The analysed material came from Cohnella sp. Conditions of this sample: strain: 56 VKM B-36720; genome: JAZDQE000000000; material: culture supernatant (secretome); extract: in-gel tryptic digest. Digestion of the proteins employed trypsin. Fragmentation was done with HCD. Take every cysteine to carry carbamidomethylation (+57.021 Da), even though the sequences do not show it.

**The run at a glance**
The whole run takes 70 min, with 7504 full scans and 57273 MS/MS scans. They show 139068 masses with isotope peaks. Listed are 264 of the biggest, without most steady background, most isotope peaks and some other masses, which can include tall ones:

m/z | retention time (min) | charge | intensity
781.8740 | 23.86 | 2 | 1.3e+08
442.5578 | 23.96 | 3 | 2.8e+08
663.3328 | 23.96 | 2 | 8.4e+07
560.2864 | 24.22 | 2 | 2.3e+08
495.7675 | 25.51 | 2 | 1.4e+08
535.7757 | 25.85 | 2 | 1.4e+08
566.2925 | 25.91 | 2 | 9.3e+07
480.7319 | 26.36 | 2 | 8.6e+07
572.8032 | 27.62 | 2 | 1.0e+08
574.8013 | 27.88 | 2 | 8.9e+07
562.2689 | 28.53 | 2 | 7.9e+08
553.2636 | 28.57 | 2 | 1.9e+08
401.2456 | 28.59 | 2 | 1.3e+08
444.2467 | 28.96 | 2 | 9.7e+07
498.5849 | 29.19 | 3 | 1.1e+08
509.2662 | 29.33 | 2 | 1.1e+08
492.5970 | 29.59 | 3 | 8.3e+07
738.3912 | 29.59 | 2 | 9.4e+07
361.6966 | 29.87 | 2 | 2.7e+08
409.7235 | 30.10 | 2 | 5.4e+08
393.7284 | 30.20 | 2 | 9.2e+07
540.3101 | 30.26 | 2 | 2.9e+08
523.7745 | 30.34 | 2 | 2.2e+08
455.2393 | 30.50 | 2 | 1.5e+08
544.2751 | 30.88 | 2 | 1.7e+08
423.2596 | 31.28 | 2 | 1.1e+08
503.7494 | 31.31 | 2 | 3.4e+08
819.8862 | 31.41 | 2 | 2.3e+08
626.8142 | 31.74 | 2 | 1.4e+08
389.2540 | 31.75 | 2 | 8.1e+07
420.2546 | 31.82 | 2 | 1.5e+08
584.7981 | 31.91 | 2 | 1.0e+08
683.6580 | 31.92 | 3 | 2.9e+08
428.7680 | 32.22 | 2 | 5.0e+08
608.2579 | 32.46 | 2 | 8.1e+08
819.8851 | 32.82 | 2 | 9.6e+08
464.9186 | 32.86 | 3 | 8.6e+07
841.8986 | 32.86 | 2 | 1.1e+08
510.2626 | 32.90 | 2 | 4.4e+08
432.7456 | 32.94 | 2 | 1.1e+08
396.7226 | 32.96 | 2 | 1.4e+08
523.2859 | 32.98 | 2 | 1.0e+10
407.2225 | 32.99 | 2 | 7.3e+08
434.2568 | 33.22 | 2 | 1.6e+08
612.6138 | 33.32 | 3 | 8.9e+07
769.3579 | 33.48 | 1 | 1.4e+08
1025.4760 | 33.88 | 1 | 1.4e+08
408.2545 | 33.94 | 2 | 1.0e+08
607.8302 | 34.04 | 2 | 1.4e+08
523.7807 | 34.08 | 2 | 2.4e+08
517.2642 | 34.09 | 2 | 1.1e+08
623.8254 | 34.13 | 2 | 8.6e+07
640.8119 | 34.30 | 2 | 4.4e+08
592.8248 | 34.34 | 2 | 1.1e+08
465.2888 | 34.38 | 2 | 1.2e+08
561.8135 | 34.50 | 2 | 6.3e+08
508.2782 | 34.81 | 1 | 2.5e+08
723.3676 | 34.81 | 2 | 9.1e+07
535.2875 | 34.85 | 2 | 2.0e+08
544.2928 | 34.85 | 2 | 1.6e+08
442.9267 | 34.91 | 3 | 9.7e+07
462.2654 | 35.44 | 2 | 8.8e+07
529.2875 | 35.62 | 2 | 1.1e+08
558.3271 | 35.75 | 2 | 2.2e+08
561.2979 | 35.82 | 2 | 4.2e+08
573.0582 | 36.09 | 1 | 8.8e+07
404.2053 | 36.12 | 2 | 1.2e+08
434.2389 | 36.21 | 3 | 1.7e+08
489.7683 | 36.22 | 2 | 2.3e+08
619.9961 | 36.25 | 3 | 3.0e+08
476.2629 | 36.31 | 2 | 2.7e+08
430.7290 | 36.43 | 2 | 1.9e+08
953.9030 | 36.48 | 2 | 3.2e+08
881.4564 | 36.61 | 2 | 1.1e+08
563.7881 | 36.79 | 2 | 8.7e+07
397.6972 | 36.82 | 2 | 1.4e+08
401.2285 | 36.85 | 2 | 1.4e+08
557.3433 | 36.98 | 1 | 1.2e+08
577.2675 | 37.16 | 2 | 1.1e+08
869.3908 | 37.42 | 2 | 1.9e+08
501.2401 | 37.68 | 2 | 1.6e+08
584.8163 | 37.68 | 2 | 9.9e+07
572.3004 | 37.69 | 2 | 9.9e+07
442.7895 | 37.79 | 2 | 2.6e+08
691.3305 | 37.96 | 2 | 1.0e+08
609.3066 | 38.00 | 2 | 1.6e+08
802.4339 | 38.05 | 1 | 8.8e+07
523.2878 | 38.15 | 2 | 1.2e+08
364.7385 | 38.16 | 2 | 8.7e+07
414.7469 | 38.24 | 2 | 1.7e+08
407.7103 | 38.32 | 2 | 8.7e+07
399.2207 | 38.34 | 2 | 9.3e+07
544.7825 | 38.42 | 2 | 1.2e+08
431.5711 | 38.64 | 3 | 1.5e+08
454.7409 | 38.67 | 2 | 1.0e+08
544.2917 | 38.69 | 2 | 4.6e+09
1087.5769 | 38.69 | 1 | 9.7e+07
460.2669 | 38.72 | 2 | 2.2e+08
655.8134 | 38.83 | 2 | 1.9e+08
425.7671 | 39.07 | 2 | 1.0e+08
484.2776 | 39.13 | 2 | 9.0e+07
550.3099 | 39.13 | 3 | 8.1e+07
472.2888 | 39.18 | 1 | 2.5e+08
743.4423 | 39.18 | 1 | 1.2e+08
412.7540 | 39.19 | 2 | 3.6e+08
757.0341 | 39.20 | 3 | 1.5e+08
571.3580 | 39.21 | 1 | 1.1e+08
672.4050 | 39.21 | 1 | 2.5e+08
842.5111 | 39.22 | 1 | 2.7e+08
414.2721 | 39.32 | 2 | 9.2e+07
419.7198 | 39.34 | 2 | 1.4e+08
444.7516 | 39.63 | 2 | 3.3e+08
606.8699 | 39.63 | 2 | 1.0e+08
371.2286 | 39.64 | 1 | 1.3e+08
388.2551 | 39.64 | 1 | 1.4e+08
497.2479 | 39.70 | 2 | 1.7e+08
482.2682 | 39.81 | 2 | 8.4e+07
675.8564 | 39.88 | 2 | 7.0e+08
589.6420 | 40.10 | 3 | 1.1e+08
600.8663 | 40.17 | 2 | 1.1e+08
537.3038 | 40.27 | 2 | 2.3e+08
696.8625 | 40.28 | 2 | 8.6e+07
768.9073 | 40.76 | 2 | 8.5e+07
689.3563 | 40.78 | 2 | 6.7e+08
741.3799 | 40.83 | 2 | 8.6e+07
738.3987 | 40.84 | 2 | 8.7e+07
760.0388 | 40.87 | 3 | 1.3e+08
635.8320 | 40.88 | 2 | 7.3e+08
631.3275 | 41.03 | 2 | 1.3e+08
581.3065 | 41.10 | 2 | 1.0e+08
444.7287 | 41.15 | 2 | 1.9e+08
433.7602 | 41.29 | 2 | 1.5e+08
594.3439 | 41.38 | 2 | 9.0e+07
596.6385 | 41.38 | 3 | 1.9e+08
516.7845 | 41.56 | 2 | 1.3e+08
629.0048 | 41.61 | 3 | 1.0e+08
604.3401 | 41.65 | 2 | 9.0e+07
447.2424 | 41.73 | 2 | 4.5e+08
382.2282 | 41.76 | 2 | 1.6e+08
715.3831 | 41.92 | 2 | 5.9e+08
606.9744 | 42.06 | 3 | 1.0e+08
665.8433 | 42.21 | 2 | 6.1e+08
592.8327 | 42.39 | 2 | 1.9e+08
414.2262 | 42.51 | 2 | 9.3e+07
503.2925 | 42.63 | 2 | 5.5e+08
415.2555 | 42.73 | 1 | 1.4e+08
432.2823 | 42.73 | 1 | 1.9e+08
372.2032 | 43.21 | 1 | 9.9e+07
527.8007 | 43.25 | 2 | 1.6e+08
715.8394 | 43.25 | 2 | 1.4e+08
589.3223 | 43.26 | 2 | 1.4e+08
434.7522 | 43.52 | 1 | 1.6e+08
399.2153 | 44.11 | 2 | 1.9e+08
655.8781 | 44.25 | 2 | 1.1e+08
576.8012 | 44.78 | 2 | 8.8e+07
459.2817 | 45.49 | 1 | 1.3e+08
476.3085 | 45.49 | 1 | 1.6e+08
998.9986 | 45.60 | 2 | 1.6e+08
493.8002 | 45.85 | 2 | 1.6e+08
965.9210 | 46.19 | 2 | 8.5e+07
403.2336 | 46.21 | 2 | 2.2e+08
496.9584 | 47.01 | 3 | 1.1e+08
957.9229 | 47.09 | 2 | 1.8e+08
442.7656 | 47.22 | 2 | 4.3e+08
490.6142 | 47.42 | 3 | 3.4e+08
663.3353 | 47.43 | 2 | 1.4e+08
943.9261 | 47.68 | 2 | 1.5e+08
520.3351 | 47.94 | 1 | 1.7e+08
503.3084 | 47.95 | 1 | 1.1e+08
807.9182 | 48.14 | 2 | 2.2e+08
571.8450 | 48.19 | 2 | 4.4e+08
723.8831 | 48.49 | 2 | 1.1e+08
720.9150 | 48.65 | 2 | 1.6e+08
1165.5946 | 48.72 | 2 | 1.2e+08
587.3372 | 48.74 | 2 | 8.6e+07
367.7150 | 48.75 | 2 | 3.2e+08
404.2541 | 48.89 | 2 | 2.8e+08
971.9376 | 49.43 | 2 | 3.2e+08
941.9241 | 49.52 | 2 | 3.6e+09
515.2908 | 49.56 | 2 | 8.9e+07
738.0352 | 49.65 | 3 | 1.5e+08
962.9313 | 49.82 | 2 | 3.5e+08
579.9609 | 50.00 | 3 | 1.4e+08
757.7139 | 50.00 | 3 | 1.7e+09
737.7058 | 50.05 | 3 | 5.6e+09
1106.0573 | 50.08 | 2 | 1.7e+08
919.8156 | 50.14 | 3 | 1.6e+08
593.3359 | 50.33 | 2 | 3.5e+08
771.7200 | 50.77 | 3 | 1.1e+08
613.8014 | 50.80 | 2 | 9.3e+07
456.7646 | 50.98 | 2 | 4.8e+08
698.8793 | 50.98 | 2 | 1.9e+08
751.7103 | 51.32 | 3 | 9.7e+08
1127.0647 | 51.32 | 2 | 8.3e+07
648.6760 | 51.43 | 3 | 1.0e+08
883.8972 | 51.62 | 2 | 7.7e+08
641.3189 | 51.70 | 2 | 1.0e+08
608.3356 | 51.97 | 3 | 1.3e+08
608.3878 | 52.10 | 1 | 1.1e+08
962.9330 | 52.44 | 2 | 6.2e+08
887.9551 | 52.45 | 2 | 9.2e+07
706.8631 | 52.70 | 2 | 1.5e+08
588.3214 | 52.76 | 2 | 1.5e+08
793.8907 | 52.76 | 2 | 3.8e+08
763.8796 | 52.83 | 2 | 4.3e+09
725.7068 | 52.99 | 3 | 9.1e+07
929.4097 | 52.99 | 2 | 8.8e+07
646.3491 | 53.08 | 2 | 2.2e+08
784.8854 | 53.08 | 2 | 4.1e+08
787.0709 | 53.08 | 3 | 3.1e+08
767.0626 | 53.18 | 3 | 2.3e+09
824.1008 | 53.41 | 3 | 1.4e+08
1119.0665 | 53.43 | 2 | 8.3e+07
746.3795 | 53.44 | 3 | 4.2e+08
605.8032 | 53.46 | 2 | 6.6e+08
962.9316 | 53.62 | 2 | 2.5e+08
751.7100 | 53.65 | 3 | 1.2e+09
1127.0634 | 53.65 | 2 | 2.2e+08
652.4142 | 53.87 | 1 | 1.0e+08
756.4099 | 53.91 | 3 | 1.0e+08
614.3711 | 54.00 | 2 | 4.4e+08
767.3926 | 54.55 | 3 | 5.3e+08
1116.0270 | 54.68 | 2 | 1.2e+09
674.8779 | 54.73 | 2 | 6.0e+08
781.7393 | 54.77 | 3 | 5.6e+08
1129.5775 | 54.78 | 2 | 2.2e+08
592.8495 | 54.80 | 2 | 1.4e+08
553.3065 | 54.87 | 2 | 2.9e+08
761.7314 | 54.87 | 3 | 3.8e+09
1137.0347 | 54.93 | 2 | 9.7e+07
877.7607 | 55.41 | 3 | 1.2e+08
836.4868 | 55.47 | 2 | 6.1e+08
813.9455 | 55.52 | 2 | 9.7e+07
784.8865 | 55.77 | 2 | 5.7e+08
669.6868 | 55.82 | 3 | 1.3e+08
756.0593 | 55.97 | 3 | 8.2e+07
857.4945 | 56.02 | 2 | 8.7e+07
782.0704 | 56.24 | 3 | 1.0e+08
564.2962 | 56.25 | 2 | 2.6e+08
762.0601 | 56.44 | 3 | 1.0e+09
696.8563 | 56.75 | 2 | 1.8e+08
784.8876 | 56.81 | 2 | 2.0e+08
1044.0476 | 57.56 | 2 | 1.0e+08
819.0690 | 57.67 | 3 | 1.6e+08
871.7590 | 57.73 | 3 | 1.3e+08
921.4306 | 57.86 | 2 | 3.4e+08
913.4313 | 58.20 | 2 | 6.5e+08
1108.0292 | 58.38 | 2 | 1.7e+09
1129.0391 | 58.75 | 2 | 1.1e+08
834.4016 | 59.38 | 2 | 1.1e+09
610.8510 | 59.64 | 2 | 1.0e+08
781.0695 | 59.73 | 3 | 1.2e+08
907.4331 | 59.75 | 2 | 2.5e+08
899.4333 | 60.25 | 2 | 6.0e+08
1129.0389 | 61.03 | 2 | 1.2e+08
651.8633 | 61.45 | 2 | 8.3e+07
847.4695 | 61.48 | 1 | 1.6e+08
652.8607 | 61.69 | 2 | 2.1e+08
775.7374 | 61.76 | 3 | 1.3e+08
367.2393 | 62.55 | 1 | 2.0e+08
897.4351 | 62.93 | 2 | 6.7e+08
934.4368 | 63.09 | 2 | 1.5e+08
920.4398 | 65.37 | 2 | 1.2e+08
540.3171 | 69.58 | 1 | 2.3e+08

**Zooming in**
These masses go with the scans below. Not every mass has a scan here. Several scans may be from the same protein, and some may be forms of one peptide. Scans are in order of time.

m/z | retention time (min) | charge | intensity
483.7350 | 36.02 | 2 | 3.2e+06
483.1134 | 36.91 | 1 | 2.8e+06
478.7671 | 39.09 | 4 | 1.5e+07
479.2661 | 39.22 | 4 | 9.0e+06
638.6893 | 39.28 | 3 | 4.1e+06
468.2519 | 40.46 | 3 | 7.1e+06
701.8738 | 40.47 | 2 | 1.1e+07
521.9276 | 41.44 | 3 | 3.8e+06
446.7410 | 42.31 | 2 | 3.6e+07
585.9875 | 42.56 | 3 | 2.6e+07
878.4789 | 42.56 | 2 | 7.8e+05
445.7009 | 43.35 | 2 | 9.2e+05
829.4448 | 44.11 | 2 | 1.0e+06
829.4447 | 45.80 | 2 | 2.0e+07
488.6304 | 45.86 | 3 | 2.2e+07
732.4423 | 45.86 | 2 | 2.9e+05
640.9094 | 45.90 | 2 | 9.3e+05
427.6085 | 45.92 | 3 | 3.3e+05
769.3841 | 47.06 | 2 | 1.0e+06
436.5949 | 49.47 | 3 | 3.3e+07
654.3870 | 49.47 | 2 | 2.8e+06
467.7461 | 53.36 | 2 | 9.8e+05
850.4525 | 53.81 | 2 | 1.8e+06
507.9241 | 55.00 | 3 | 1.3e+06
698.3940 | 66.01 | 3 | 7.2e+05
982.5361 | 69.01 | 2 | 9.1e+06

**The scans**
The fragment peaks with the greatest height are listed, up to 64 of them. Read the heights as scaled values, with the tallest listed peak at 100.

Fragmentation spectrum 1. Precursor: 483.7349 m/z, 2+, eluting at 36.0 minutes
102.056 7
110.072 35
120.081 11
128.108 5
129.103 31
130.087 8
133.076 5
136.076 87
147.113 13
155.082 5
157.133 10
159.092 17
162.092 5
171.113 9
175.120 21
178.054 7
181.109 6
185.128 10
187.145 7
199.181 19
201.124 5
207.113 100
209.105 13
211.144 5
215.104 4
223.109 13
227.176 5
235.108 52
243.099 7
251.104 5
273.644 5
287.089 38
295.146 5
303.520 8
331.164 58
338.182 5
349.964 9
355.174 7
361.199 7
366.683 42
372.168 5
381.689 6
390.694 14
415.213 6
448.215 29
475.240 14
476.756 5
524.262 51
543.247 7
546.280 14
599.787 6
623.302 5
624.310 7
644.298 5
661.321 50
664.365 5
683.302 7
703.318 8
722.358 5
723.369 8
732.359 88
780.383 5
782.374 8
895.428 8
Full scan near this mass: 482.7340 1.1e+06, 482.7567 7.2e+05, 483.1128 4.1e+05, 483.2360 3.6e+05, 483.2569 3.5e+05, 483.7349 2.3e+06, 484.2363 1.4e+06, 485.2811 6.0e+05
Leading candidate: AYAHYRW [0.99]
Source protein: Small ribosomal subunit protein uS7 (rpsG, A0ABT6T9Q2, Cohnella hashimotonis)
Fragment matches:
110.072	immonium H
136.076	immonium Y
159.092	immonium W
181.109	internal AH-CO
207.113	a2
209.105	internal AH
235.108	b2
331.164	y4²⁺
361.199	y2
366.683	y5²⁺
372.168	internal YAH
381.689	b6²⁺
448.215	y6²⁺
524.262	y3
644.298	y4-NH3
661.321	y4
732.359	y5
895.428	y6

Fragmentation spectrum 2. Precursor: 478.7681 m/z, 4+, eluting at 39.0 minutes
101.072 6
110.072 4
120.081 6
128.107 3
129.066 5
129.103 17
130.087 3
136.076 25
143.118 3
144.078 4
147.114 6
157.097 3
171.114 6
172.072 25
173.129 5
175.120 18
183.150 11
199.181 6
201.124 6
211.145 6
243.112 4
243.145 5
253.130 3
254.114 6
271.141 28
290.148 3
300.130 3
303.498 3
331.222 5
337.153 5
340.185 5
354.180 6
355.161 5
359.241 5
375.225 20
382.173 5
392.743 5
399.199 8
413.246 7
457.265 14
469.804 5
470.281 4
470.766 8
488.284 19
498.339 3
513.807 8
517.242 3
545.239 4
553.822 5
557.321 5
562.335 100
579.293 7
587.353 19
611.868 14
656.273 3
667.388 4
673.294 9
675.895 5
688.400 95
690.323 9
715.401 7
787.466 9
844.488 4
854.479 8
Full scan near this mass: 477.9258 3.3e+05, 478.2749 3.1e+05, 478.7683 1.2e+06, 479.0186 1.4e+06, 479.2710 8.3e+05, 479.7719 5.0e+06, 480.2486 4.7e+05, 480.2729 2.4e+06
Leading candidate: VGGANYQVPIEVKPERR [0.99]
Source protein: Small ribosomal subunit protein uS7 (rpsG, A0ABT6T9Q2, Cohnella hashimotonis)
Fragment matches:
101.072	immonium Q
129.066	internal GA
129.103	a2
136.076	immonium Y
157.097	b2
175.120	y1
183.150	internal PI-CO
211.145	internal PI
243.112	internal GAN
300.130	internal GGAN
331.222	y2
340.185	internal PIE
375.225	y9³⁺
382.173	b5-NH3
392.743	y6²⁺
399.199	b5
457.265	y7²⁺
513.807	y8²⁺
545.239	b6-NH3
553.822	y9-NH3²⁺
557.321	y4
562.335	y9²⁺
611.868	y10²⁺
673.294	b7-NH3
675.895	y11²⁺
690.323	b7

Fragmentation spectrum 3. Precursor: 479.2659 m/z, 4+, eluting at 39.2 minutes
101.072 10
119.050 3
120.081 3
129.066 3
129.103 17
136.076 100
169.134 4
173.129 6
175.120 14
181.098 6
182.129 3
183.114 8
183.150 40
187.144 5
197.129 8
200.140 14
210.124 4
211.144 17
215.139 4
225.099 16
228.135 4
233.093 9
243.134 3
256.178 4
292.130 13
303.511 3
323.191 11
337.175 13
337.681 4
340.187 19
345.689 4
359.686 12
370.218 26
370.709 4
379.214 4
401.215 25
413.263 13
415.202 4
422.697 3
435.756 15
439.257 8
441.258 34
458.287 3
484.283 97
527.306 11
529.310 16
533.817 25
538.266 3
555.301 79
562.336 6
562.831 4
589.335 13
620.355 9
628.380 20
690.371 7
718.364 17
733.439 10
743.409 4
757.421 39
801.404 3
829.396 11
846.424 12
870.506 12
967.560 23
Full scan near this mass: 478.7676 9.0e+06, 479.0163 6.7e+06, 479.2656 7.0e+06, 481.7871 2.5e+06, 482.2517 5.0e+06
Leading candidate: RVGGANYQVPIEVKPER isolated at M+2 [0.98]
Source protein: Small ribosomal subunit protein uS7 (rpsG, A0ABT6T9Q2, Cohnella hashimotonis)
Fragment matches:
101.072	immonium Q
120.081	b2-NH3²⁺
129.066	internal GA
136.076	immonium Y
169.134	internal VP-CO
175.120	y1
183.150	internal PI-CO
197.129	internal VP
200.140	internal QV-CO
211.144	internal PI
215.139	internal IE-CO
228.135	internal QV
243.134	internal IE
256.178	b2
292.130	internal YQ
323.191	y8³⁺
340.187	internal PIE
359.686	b7²⁺
370.218	b4
379.214	y6²⁺
401.215	y3
413.263	a5
415.202	b8-NH3²⁺
435.756	y7²⁺
439.257	internal VPIE
441.258	b5
484.283	y8²⁺
527.306	a6
529.310	y4
533.817	y9²⁺
555.301	b6
589.335	y10-NH3²⁺
628.380	y5
690.371	a7
718.364	b7
757.421	y6
829.396	b8-NH3
846.424	b8
870.506	y7
967.560	y8

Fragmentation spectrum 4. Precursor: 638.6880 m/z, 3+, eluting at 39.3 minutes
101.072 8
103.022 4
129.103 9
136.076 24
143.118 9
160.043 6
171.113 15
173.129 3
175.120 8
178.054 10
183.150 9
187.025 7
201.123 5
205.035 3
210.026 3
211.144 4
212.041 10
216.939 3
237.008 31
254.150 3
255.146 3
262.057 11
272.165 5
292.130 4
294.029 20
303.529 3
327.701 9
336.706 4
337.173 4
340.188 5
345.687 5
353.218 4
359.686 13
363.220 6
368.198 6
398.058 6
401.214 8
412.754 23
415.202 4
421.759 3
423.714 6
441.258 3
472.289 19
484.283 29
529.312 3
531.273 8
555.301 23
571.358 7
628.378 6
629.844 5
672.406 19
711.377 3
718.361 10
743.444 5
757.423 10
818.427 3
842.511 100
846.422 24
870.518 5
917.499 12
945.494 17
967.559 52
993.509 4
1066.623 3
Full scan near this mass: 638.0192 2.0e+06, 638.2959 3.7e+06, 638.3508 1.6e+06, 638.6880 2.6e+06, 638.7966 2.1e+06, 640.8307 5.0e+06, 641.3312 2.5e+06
Leading candidate: RVGGANYQVPIEVKPER isolated at M+2 [0.99]
Source protein: Small ribosomal subunit protein uS7 (rpsG, A0ABT6T9Q2, Cohnella hashimotonis)
Fragment matches:
101.072	immonium Q
136.076	immonium Y
175.120	y1
340.188	internal PIE
359.686	b7²⁺
401.214	y3
415.202	b8-NH3²⁺
423.714	b8²⁺
441.258	b5
484.283	y8²⁺
529.312	y4
555.301	b6
628.378	y5
718.361	b7
757.423	y6
818.427	a8
846.422	b8
917.499	a9
945.494	b9
967.559	y8
1066.623	y9

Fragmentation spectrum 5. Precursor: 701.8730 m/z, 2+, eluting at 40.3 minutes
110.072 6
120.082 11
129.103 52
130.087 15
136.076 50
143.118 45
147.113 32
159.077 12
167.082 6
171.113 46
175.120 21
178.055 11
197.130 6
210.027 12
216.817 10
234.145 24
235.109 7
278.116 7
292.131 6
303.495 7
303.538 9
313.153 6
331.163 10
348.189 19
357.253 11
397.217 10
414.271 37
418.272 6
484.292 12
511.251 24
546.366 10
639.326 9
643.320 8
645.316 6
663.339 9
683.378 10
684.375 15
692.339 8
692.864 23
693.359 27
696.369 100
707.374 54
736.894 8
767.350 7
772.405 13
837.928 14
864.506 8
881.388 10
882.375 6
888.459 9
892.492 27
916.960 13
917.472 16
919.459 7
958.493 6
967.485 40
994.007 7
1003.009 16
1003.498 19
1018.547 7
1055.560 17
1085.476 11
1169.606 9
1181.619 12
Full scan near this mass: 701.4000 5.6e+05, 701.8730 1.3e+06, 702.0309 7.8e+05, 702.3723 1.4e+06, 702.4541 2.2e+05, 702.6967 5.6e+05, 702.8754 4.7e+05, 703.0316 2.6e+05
Leading candidate: RDVLPDPVYNSK [0.99]
Source protein: Small ribosomal subunit protein uS7 (rpsG, A0ABT6T9Q2, Cohnella hashimotonis)
Fragment matches:
129.103	y1-H2O
130.087	y1-NH3
136.076	immonium Y
147.113	y1
197.130	internal PV
234.145	y2
278.116	internal YN
331.163	y3-NH3
348.189	y3
397.217	b7²⁺
484.292	b4
511.251	y4
692.864	precursor-H2O²⁺
693.359	precursor-NH3²⁺
696.369	b6
707.374	y6
892.492	b8
919.459	y8
1055.560	b9
1169.606	b10

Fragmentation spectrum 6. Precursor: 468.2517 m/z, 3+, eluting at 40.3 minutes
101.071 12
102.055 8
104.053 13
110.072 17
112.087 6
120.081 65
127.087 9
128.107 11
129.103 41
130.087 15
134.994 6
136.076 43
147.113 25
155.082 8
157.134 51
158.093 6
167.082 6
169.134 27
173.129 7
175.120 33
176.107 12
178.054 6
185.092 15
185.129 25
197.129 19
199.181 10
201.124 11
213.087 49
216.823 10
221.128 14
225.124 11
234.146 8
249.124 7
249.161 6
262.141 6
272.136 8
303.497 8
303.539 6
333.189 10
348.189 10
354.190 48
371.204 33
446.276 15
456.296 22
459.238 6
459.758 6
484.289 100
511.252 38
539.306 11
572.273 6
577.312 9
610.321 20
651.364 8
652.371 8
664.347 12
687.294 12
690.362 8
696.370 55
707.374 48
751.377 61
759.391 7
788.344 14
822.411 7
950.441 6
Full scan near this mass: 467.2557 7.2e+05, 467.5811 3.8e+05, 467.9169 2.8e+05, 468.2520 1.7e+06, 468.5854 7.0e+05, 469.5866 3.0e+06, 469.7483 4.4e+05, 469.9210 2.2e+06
Same neutral mass as scan 5, at another charge and at about the same time. Recurring here: that scan's b4, b6, y1, y2, y3, y4 and y6.
Leading candidate: RDVLPDPVYNSK [0.99]
Source protein: Small ribosomal subunit protein uS7 (rpsG, A0ABT6T9Q2, Cohnella hashimotonis)
Fragment matches:
112.087	immonium R-NH3
129.103	y1-H2O
130.087	y1-NH3
136.076	immonium Y
147.113	y1
234.146	y2
272.136	b2
348.189	y3
354.190	y6²⁺
371.204	b3
456.296	a4
484.289	b4
511.252	y4
572.273	internal PDPVY
610.321	y5
696.370	b6
707.374	y6

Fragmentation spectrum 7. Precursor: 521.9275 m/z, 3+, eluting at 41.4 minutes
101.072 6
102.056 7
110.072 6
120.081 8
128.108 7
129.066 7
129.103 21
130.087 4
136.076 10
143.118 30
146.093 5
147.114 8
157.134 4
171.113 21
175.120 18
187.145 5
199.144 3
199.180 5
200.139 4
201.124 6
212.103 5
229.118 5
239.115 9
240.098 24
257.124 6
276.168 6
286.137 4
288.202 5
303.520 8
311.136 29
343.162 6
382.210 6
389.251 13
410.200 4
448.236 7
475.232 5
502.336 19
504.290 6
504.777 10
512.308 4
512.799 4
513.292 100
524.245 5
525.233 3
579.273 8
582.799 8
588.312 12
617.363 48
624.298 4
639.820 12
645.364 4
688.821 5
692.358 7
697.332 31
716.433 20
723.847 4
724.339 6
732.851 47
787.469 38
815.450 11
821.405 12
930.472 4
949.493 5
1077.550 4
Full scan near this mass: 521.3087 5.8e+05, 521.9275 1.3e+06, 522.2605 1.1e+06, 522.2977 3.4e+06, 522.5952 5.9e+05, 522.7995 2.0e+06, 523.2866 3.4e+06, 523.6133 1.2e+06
Leading candidate: VADNSGAKELMCIR [0.99]
Source protein: Large ribosomal subunit protein uL14 (rplN, A0ABT6T9S1, Cohnella hashimotonis)
Fragment matches:
102.056	immonium E
143.118	a2
171.113	b2
175.120	y1
286.137	b3
288.202	y2
448.236	y3
579.273	y4
582.799	y10²⁺
639.820	y11²⁺
688.821	y12-NH3²⁺
692.358	y5
697.332	y12²⁺
723.847	y13-H2O²⁺
724.339	y13-NH3²⁺
732.851	y13²⁺
821.405	y6
949.493	y7
1077.550	y9
Probably co-isolated: QQAVDITIR (2+), giving b2 257.124, y3 389.251, y4 502.336, y5 617.363, y6 716.433, y7 787.469

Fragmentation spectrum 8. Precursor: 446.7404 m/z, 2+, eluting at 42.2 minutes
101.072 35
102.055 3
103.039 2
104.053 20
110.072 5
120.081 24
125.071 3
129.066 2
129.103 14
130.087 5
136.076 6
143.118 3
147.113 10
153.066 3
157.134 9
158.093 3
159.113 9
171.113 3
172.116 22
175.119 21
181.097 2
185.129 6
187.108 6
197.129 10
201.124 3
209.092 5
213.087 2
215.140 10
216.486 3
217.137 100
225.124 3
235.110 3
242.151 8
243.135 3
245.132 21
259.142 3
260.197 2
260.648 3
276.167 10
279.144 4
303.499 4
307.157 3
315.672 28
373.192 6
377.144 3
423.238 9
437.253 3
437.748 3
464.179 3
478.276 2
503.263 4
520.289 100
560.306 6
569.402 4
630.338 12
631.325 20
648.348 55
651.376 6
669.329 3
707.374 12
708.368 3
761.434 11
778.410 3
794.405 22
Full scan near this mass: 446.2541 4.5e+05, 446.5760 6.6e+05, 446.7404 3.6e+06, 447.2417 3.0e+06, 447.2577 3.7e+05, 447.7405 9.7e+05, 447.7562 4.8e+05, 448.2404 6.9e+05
Leading candidate: MIQPFTR [0.99]
Source protein: Large ribosomal subunit protein uL14 (rplN, A0ABT6T9S1, Cohnella hashimotonis)
Fragment matches:
101.072	immonium Q
104.053	immonium M
120.081	immonium F
158.093	y1-NH3
175.119	y1
217.137	a2
242.151	internal IQ
245.132	b2
259.142	y2-NH3
260.648	y4²⁺
276.167	y2
315.672	y5-H2O²⁺
373.192	b3
423.238	y3
503.263	y4-NH3
520.289	y4
630.338	y5-H2O
631.325	y5-NH3
648.348	y5
761.434	y6

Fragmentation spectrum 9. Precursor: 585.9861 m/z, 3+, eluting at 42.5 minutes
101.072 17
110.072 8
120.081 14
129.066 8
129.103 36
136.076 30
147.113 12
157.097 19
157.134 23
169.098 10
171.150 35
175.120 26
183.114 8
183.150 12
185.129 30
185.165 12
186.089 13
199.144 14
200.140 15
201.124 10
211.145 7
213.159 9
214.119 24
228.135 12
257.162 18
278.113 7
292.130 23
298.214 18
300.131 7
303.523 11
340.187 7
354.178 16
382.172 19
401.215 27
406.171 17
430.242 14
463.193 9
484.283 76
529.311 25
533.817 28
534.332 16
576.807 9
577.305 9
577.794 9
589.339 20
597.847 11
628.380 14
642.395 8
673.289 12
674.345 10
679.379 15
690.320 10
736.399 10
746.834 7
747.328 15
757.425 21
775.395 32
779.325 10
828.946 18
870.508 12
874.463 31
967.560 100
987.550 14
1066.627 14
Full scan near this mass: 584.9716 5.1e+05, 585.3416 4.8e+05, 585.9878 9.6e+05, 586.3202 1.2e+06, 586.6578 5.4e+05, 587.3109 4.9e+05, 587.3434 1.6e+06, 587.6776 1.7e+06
Relative to scan 2, the neutral mass is about 156.11 Da lighter. Shared peaks include that scan's b2, b7 and y1. Shifted by that mass, divided by the ion's charge: that scan's y4 to 401.215 (y3 here), y9²⁺ to 484.283 (y8²⁺ here), y10²⁺ to 533.817 (y9²⁺ here), y11²⁺ to 597.847 (y10²⁺ here).
Leading candidate: VGGANYQVPIEVKPER [0.99]
Source protein: Small ribosomal subunit protein uS7 (rpsG, A0ABT6T9Q2, Cohnella hashimotonis)
Fragment matches:
101.072	immonium Q
129.066	internal GA
129.103	a2
136.076	immonium Y
157.097	b2
175.120	y1
183.150	internal PI-CO
186.089	internal AN
200.140	internal QV-CO
211.145	internal PI
214.119	b3
228.135	internal QV
278.113	internal NY
292.130	internal YQ
300.131	internal GGAN
340.187	internal PIE
382.172	b5-NH3
401.215	y3
406.171	internal NYQ
484.283	y8²⁺
529.311	y4
533.817	y9²⁺
589.339	y10-NH3²⁺
597.847	y10²⁺
628.380	y5
673.289	b7-NH3
679.379	y11²⁺
690.320	b7
736.399	y12²⁺
757.425	y6
828.946	y15²⁺
870.508	y7
967.560	y8
1066.627	y9

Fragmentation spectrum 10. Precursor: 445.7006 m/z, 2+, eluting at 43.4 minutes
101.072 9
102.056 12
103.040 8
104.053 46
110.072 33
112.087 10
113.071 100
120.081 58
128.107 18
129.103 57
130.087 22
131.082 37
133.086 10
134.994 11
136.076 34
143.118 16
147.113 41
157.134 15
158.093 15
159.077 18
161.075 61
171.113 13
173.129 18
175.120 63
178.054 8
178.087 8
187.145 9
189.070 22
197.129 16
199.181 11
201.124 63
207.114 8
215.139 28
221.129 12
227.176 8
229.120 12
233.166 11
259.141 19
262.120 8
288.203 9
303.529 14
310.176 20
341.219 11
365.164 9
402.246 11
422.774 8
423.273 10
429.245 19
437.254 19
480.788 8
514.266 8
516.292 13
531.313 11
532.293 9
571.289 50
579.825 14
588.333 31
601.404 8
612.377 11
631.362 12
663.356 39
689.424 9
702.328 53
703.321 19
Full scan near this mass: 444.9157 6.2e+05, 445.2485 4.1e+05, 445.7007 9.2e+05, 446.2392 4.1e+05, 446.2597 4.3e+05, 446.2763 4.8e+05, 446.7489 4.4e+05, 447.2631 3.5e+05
Leading candidate: GMMGGFYK [0.85]
Source protein: DUF624 domain-containing protein (KB449_08105, A0ABT6TDP1, Cohnella hashimotonis)
Fragment matches:
104.053	immonium M
120.081	immonium F
129.103	y1-H2O
130.087	y1-NH3
136.076	immonium Y
147.113	y1
161.075	a2
189.070	b2
262.120	internal GGF
310.176	y2
514.266	y4
571.289	y5
702.328	y6

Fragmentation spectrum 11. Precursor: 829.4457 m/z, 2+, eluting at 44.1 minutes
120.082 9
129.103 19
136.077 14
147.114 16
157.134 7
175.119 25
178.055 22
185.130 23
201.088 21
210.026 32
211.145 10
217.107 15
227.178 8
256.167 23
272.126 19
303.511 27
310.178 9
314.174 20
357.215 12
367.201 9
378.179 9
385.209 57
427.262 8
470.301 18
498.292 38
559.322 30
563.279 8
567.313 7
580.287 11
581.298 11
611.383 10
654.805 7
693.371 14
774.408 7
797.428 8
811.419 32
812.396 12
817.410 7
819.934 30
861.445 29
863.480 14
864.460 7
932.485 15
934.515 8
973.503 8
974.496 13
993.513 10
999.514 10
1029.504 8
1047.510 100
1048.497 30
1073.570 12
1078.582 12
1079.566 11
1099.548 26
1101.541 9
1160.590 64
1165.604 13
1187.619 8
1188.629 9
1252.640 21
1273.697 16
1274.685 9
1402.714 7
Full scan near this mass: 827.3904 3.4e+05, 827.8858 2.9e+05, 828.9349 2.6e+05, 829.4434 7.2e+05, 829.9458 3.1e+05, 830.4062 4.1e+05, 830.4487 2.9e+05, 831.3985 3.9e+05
Leading candidate: LAAEILDASNNTGAAVK [0.98]
Source protein: Small ribosomal subunit protein uS7 (rpsG, A0ABT6T9Q2, Cohnella hashimotonis)
Fragment matches:
129.103	y1-H2O
147.114	y1
157.134	a2
185.130	b2
201.088	internal AE
227.178	internal IL
256.167	b3
272.126	internal AAE
314.174	internal AEI
357.215	a4
367.201	b4-H2O
385.209	b4
470.301	a5
498.292	b5
611.383	b6
774.408	y8
797.428	b8
861.445	y9
932.485	y10
1029.504	y11-H2O
1047.510	y11
1160.590	y12
1252.640	b13-H2O
1273.697	y13
1402.714	y14

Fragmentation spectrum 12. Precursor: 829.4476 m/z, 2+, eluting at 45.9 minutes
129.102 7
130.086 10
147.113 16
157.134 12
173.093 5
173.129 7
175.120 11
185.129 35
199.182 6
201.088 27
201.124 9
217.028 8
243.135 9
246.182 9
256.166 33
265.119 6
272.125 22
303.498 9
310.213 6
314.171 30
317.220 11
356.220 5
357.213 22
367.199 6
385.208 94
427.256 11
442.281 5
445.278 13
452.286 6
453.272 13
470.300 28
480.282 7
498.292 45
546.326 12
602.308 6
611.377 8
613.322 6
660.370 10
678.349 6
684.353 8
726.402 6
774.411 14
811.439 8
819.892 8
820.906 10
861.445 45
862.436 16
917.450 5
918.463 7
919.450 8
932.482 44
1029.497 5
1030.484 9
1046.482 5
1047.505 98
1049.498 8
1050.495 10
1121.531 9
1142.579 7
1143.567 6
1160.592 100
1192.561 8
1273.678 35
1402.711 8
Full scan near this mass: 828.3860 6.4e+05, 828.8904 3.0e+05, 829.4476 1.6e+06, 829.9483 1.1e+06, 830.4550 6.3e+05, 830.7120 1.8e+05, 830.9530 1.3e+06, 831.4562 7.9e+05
Same precursor as scan 11, but 2 min later. The peaks in common include scan 11's y1, y8, y9, y10, y11, y12, y13 and y14.
Leading candidate: LAAEILDASNNTGAAVK [0.99]
Source protein: Small ribosomal subunit protein uS7 (rpsG, A0ABT6T9Q2, Cohnella hashimotonis)
Fragment matches:
129.102	y1-H2O
130.086	y1-NH3
147.113	y1
157.134	a2
173.093	internal AE-CO
185.129	b2
201.088	internal AE
243.135	internal EI
246.182	y2
256.166	b3
272.125	internal AAE
314.171	internal AEI
317.220	y3
356.220	internal EIL
357.213	a4
367.199	b4-H2O
385.208	b4
427.256	internal AEIL
445.278	y5
470.300	a5
480.282	b5-H2O
498.292	b5
546.326	y6
611.377	b6
660.370	y7
726.402	b7
774.411	y8
861.445	y9
932.482	y10
1029.497	y11-H2O
1030.484	y11-NH3
1047.505	y11
1142.579	y12-H2O
1143.567	y12-NH3
1160.592	y12
1273.678	y13
1402.711	y14

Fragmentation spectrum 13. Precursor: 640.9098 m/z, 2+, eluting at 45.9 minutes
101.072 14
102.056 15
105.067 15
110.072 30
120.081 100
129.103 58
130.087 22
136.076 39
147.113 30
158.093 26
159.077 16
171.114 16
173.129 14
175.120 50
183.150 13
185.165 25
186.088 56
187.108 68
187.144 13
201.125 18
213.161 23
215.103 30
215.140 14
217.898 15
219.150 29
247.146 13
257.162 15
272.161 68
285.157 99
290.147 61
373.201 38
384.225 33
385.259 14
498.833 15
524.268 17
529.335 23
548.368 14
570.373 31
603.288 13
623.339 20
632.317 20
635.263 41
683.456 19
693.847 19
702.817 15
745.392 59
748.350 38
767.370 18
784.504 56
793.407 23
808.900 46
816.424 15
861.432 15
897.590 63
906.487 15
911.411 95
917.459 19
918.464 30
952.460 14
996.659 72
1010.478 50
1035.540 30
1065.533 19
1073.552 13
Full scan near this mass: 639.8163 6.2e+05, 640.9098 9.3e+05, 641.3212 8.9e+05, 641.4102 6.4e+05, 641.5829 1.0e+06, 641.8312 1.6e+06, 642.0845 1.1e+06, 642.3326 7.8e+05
Leading candidate: NAVVLTIGKPLR [0.99]
Source protein: DUF624 domain-containing protein (KB449_08105, A0ABT6TDP1, Cohnella hashimotonis)
Fragment matches:
158.093	a2
175.120	y1
186.088	b2
257.162	a3
272.161	internal TIG
285.157	b3
384.225	b4
385.259	y3
498.833	y9²⁺
548.368	y10²⁺
570.373	y5
683.456	y6
784.504	y7
897.590	y8
996.659	y9

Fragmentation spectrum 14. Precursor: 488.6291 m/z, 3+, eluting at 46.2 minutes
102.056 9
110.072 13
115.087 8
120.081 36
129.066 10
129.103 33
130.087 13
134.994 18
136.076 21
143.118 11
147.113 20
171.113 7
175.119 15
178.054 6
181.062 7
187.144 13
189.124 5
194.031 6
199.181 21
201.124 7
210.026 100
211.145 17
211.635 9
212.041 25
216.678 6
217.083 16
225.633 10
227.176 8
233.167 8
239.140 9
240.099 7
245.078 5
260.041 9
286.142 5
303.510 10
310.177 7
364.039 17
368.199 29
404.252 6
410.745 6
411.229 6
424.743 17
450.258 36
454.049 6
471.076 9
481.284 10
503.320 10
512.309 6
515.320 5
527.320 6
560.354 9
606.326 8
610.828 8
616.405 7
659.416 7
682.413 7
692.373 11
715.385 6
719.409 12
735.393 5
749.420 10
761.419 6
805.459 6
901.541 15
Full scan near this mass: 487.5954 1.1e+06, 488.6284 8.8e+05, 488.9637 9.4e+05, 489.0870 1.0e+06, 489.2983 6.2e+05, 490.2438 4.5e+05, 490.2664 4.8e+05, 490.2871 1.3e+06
Leading candidate: RVGHIGDLIVASVK [0.99]
Source protein: Large ribosomal subunit protein uL14 (rplN, A0ABT6T9S1, Cohnella hashimotonis)
Fragment matches:
110.072	immonium H
129.103	y1-H2O
130.087	y1-NH3
147.113	y1
225.633	b4²⁺
286.142	internal IGD
368.199	b7²⁺
404.252	y4
424.743	b8²⁺
450.258	b4
481.284	b9²⁺
503.320	y5
616.405	y6
735.393	b7
901.541	y9

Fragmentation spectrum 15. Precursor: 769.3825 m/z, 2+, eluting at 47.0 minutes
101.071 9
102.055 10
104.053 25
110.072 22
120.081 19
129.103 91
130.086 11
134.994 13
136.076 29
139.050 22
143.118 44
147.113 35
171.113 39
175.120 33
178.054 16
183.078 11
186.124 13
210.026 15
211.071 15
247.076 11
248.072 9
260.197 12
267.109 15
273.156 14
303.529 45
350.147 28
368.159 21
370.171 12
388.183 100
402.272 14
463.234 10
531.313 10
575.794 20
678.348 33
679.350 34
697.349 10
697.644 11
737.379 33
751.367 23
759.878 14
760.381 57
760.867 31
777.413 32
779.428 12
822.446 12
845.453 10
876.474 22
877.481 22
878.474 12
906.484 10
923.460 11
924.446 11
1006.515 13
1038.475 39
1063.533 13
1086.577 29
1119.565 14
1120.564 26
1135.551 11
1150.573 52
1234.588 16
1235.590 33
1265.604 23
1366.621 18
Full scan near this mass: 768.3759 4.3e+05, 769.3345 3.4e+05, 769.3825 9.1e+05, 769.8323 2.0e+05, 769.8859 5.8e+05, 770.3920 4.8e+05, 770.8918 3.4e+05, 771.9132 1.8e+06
Leading candidate: SGKDPM(+15.99)EVFEAAIK [0.99]
Source protein: Small ribosomal subunit protein uS7 (rpsG, A0ABT6T9Q2, Cohnella hashimotonis)
Fragment matches:
102.055	immonium E
104.053	immonium M
120.081	immonium F
129.103	y1-H2O
130.086	y1-NH3
147.113	y1
260.197	y2
273.156	b3
370.171	b4-H2O
388.183	b4
402.272	y4
531.313	y5
575.794	y10²⁺
697.349	y12²⁺
737.379	precursor-CH4SO²⁺
760.381	precursor-H2O²⁺
760.867	precursor-NH3²⁺
906.484	y8
1086.577	y10-CH4SO
1150.573	y10
1265.604	y11

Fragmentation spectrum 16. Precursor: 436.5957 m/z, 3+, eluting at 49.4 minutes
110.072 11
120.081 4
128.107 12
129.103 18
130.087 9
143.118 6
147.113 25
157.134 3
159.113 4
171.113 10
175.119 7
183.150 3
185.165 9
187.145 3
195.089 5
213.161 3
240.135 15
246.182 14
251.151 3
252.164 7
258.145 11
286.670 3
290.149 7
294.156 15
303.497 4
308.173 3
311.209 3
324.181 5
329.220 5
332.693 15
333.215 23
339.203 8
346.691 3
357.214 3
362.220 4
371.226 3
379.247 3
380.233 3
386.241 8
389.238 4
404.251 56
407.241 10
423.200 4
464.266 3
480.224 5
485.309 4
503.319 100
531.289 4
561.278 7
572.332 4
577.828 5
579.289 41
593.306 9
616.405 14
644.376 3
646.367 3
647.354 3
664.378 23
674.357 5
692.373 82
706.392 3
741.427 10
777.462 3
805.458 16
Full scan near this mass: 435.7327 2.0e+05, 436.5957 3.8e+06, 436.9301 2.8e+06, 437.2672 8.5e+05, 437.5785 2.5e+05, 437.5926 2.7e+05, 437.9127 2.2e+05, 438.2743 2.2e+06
Relative to scan 14, the neutral mass is about 156.10 Da lighter. The peaks in common include scan 14's y1, y4, y5 and y6. Shifted by that mass, divided by the ion's charge: scan 14's b4 to 294.156 (b3 here), b7 to 579.289 (b6 here), b7²⁺ to 290.149 (b6²⁺ here), b8²⁺ to 346.691 (b7²⁺ here).
Leading candidate: VGHIGDLIVASVK [0.99]
Source protein: Large ribosomal subunit protein uL14 (rplN, A0ABT6T9S1, Cohnella hashimotonis)
Fragment matches:
110.072	immonium H
129.103	a2
130.087	y1-NH3
143.118	internal IG-CO
147.113	y1
171.113	internal IG
185.165	internal IV-CO
195.089	internal GH
213.161	internal IV
240.135	internal VAS-H2O
246.182	y2
251.151	internal HI
252.164	y5²⁺
258.145	internal VAS
290.149	b6²⁺
294.156	b3
308.173	internal GHI
333.215	y3
346.691	b7²⁺
357.214	internal VASV
379.247	a4
386.241	y4-H2O
404.251	y4
407.241	b4
423.200	internal HIGD
464.266	b5
485.309	y5-H2O
503.319	y5
561.278	b6-H2O
572.332	b12-H2O²⁺
579.289	b6
616.405	y6
664.378	a7
674.357	b7-H2O
692.373	b7
777.462	a8
805.458	b8

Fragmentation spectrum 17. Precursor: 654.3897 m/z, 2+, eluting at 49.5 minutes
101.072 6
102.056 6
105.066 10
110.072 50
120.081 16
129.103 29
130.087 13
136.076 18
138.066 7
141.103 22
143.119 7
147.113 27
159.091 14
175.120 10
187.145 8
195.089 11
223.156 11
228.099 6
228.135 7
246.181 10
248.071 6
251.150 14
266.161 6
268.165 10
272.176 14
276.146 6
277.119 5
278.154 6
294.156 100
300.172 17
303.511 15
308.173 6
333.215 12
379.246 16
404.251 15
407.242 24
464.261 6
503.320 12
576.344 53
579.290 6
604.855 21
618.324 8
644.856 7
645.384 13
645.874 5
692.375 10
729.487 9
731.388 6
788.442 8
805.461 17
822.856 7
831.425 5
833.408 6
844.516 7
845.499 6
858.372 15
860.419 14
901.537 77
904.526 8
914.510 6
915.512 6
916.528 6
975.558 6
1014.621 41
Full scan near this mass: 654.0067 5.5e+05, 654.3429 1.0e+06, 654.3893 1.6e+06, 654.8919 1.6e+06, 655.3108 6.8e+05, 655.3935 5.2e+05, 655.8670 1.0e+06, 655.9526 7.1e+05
Same neutral mass as scan 16, at another charge and at about the same time. Shared peaks include that scan's b6, b7, b8, y1, y2, y3, y4 and y5.
Leading candidate: VGHIGDLIVASVK [0.99]
Source protein: Large ribosomal subunit protein uL14 (rplN, A0ABT6T9S1, Cohnella hashimotonis)
Fragment matches:
110.072	immonium H
129.103	a2
130.087	y1-NH3
147.113	y1
195.089	internal GH
223.156	internal HI-CO
246.181	y2
251.150	internal HI
266.161	a3
276.146	b3-H2O
294.156	b3
308.173	internal GHI
333.215	y3
379.246	a4
404.251	y4
407.242	b4
464.261	b5
503.320	y5
576.344	y11²⁺
579.290	b6
604.855	y12²⁺
645.384	precursor-H2O²⁺
645.874	precursor-NH3²⁺
692.375	b7
729.487	y7
805.461	b8
844.516	y8
901.537	y9
904.526	b9
975.558	b10
1014.621	y10

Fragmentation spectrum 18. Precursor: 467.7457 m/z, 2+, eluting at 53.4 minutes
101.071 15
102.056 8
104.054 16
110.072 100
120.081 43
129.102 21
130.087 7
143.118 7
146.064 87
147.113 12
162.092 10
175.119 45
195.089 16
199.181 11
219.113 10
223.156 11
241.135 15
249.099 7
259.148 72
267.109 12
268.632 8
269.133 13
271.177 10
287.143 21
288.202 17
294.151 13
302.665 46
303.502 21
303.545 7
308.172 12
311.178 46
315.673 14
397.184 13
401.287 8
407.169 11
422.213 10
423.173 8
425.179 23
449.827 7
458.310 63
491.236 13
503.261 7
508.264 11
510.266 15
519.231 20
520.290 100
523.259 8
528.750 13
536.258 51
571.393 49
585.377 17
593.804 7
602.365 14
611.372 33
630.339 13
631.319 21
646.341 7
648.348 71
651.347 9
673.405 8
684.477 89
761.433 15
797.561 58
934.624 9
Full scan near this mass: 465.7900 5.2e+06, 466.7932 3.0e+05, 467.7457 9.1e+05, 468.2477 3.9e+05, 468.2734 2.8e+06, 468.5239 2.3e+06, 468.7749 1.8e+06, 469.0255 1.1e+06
Compared with scan 8, the neutral mass is about 42.01 Da heavier. The peaks in common include scan 8's y1, y4, y5 and y6. Shifted by that mass: scan 8's b2 to 287.143.
Leading candidate: (+42.01)-MIQPFTR [0.99]
Source protein: Large ribosomal subunit protein uL14 (rplN, A0ABT6T9S1, Cohnella hashimotonis)
Fragment matches:
101.071	immonium Q
104.054	immonium M
120.081	immonium F
146.064	a1
175.119	y1
259.148	a2
269.133	b2-H2O
287.143	b2
315.673	y5-H2O²⁺
503.261	y4-NH3
520.290	y4
630.339	y5-H2O
631.319	y5-NH3
648.348	y5
761.433	y6
Probably co-isolated: LGHNNIGTEHILLGLIR (4+), giving y2 288.202, b3 308.172, y3 401.287, b4 422.213, y4 458.310, b5 536.258, y5 571.393, y6 684.477, y7 797.561, y8 934.624

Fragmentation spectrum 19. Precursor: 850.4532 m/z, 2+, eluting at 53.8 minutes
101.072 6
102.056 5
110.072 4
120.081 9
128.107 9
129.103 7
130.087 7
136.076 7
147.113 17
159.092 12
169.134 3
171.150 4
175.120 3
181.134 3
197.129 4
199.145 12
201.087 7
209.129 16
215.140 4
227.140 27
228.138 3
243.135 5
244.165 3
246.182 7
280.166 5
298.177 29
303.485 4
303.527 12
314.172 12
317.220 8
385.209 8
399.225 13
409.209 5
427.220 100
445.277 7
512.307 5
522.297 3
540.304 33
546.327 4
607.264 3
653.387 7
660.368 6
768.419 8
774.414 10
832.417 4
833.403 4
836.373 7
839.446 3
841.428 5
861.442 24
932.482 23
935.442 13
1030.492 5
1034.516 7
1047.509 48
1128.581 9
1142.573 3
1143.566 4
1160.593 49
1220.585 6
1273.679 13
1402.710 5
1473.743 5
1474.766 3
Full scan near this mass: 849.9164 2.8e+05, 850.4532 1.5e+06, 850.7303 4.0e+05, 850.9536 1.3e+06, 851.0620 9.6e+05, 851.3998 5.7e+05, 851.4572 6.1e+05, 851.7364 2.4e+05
Compared with scan 12, this peptide measures about 42.01 Da heavier. Shared peaks include scan 12's y7, y8, y9, y10, y11, y12, y13 and y14. Shifted by that mass: scan 12's b2 to 227.140, b3 to 298.177, b4 to 427.220, b5 to 540.304, b6 to 653.387.
Leading candidate: (+42.01)-LAAEILDASNNTGAAVK [0.70]
Source protein: Small ribosomal subunit protein uS7 (rpsG, A0ABT6T9Q2, Cohnella hashimotonis), if the peptide is right
Fragment matches:
102.056	immonium E
128.107	a1
129.103	y1-H2O
130.087	y1-NH3
147.113	y1
199.145	a2
201.087	internal AE
209.129	b2-H2O
215.140	internal EI-CO
227.140	b2
243.135	internal EI
246.182	y2
280.166	b3-H2O
298.177	b3
314.172	internal AEI
317.220	y3
385.209	internal AAEI
399.225	a4
409.209	b4-H2O
427.220	b4
445.277	y5
512.307	a5
522.297	b5-H2O
540.304	b5
546.327	y6
653.387	b6
660.368	y7
768.419	b7
774.414	y8
839.446	b8
861.442	y9
932.482	y10
1030.492	y11-NH3
1047.509	y11
1142.573	y12-H2O
1143.566	y12-NH3
1160.593	y12
1273.679	y13
1402.710	y14
1473.743	y15

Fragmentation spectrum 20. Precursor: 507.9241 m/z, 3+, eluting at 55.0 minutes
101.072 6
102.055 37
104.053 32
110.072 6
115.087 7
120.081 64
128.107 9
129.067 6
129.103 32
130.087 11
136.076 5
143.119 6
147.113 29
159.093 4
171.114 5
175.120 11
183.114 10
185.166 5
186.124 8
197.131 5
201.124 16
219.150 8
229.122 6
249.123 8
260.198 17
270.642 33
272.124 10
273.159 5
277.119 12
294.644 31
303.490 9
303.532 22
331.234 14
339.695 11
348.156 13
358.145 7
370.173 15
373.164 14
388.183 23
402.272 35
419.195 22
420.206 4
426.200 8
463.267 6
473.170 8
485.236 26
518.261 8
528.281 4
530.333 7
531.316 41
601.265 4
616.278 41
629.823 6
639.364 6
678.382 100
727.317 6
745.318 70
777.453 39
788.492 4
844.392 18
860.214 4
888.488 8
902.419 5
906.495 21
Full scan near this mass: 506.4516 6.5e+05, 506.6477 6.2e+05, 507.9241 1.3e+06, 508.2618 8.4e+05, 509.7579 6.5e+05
Against scan 15, the neutral mass is about 16.00 Da lighter. Shared peaks include that scan's b3, b4, y1, y2, y4, y5 and y8.
Leading candidate: SGKDPMEVFEAAIK [0.90]
Source protein: Small ribosomal subunit protein uS7 (rpsG, A0ABT6T9Q2, Cohnella hashimotonis)
Fragment matches:
102.055	immonium E
104.053	immonium M
120.081	immonium F
129.103	y1-H2O
130.087	y1-NH3
147.113	y1
186.124	internal GK
249.123	internal FE-CO
260.198	y2
272.124	internal EAA
273.159	b3
277.119	internal FE
331.234	y3
339.695	y6²⁺
348.156	internal FEA
358.145	internal PME
370.173	b4-H2O
373.164	b7²⁺
388.183	b4
402.272	y4
419.195	internal FEAA
473.170	internal DPME
485.236	b5
531.316	y5
616.278	b6
678.382	y6
727.317	b7-H2O
745.318	b7
777.453	y7
844.392	b8
888.488	y8-H2O
906.495	y8

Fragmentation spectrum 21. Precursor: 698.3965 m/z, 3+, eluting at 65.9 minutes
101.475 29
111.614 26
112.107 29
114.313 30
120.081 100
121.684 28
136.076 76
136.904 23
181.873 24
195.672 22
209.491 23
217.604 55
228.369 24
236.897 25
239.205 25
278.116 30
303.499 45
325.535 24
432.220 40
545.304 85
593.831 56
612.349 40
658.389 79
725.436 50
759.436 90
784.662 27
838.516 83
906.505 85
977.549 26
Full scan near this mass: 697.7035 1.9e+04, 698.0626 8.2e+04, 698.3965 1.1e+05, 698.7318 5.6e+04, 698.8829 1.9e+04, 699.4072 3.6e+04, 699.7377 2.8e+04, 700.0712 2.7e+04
Leading candidate: KGVAQQLLYNAFTLIQER isolated at M+1 [0.99]
Source protein: Small ribosomal subunit protein uS7 (rpsG, A0ABT6T9Q2, Cohnella hashimotonis)
Fragment matches:
120.081	immonium F
136.076	immonium Y
278.116	internal YN
432.220	y3
545.304	y4
593.831	b11²⁺
612.349	b6
658.389	y5
725.436	b7
759.436	y6
838.516	b8
906.505	y7
977.549	y8

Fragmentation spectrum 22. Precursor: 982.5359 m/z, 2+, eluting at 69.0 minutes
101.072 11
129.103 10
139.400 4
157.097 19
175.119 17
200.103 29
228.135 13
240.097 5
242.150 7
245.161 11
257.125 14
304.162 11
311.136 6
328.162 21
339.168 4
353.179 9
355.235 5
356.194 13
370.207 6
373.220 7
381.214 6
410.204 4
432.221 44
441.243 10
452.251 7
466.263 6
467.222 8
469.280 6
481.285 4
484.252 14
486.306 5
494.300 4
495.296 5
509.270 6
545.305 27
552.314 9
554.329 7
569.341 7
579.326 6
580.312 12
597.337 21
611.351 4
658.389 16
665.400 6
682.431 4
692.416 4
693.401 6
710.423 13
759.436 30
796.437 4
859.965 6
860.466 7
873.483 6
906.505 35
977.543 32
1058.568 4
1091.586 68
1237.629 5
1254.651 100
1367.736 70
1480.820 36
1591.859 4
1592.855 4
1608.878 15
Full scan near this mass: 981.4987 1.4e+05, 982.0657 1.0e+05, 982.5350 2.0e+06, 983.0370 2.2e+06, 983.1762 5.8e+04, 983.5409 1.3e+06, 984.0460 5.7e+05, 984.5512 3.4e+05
Leading candidate: GVAQQLLYNAFTLIQER [0.99]
Source protein: Small ribosomal subunit protein uS7 (rpsG, A0ABT6T9Q2, Cohnella hashimotonis)
Fragment matches:
101.072	immonium Q
129.103	a2
157.097	b2
175.119	y1
200.103	internal AQ
228.135	b3
242.150	internal QL
257.125	internal QQ
304.162	y2
328.162	internal AQQ
339.168	b4-NH3
355.235	internal QLL
356.194	b4
370.207	internal QQL
432.221	y3
467.222	b5-NH3
484.252	b5
545.305	y4
569.341	a6
579.326	b6-H2O
580.312	b6-NH3
597.337	b6
658.389	y5
682.431	a7
692.416	b7-H2O
693.401	b7-NH3
710.423	b7
759.436	y6
796.437	y13-NH3²⁺
859.965	y14-H2O²⁺
860.466	y14-NH3²⁺
873.483	b8
906.505	y7
977.543	y8
1058.568	b10
1091.586	y9
1237.629	y10-NH3
1254.651	y10
1367.736	y11
1480.820	y12
1591.859	y13-NH3
1592.855	y13-NH3 iso1
1608.878	y13

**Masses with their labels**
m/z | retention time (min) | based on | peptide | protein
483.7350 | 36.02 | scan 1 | AYAHYRW | rpsG
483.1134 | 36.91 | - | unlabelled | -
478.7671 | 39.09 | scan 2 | VGGANYQVPIEVKPERR | rpsG
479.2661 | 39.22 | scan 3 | RVGGANYQVPIEVKPER isolated at M+2 | rpsG
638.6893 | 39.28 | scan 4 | RVGGANYQVPIEVKPER isolated at M+2 | rpsG
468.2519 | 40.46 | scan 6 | RDVLPDPVYNSK | rpsG
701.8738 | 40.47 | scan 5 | RDVLPDPVYNSK | rpsG
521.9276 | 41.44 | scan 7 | VADNSGAKELMCIR | rplN
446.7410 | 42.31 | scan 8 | MIQPFTR | rplN
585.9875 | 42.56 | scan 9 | VGGANYQVPIEVKPER | rpsG
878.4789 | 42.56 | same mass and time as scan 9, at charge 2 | VGGANYQVPIEVKPER | rpsG
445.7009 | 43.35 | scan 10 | GMMGGFYK | DUF624 domain-containing protein (A0ABT6TDP1)
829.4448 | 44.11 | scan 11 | LAAEILDASNNTGAAVK | rpsG
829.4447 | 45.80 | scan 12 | LAAEILDASNNTGAAVK | rpsG
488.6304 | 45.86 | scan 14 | RVGHIGDLIVASVK | rplN
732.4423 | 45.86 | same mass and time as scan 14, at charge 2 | RVGHIGDLIVASVK | rplN
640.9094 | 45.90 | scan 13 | NAVVLTIGKPLR | DUF624 domain-containing protein (A0ABT6TDP1)
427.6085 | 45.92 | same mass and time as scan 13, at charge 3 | NAVVLTIGKPLR | DUF624 domain-containing protein (A0ABT6TDP1)
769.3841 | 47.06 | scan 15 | SGKDPM(+15.99)EVFEAAIK | rpsG
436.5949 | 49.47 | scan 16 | VGHIGDLIVASVK | rplN
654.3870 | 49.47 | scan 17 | VGHIGDLIVASVK | rplN
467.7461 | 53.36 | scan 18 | (+42.01)-MIQPFTR | rplN
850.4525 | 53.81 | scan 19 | (+42.01)-LAAEILDASNNTGAAVK (uncertain) | rpsG, if the peptide is right
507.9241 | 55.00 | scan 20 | SGKDPMEVFEAAIK | rpsG
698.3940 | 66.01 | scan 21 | KGVAQQLLYNAFTLIQER isolated at M+1 | rpsG
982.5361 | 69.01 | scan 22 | GVAQQLLYNAFTLIQER | rpsG

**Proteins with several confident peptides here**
- Scans 1, 2, 3, 4, 5, 6, 9, 11, 12, 15, 20, 21 and 22: 9 peptides of Small ribosomal subunit protein uS7 (rpsG, A0ABT6T9Q2, Cohnella hashimotonis). These scans cover residues 10-21, 36-67, 79-96, 120-136 and 150-156 of its 156 residues. Scan 19 may belong here too.
- Scans 7, 8, 14, 16, 17 and 18: 4 peptides of Large ribosomal subunit protein uL14 (rplN, A0ABT6T9S1, Cohnella hashimotonis). These scans cover residues 1-7, 10-23 and 31-44 of its 122 residues.
- Scans 10 and 13: 2 peptides of DUF624 domain-containing protein (KB449_08105, A0ABT6TDP1, Cohnella hashimotonis). These scans cover residues 5-12 and 169-180 of its 252 residues.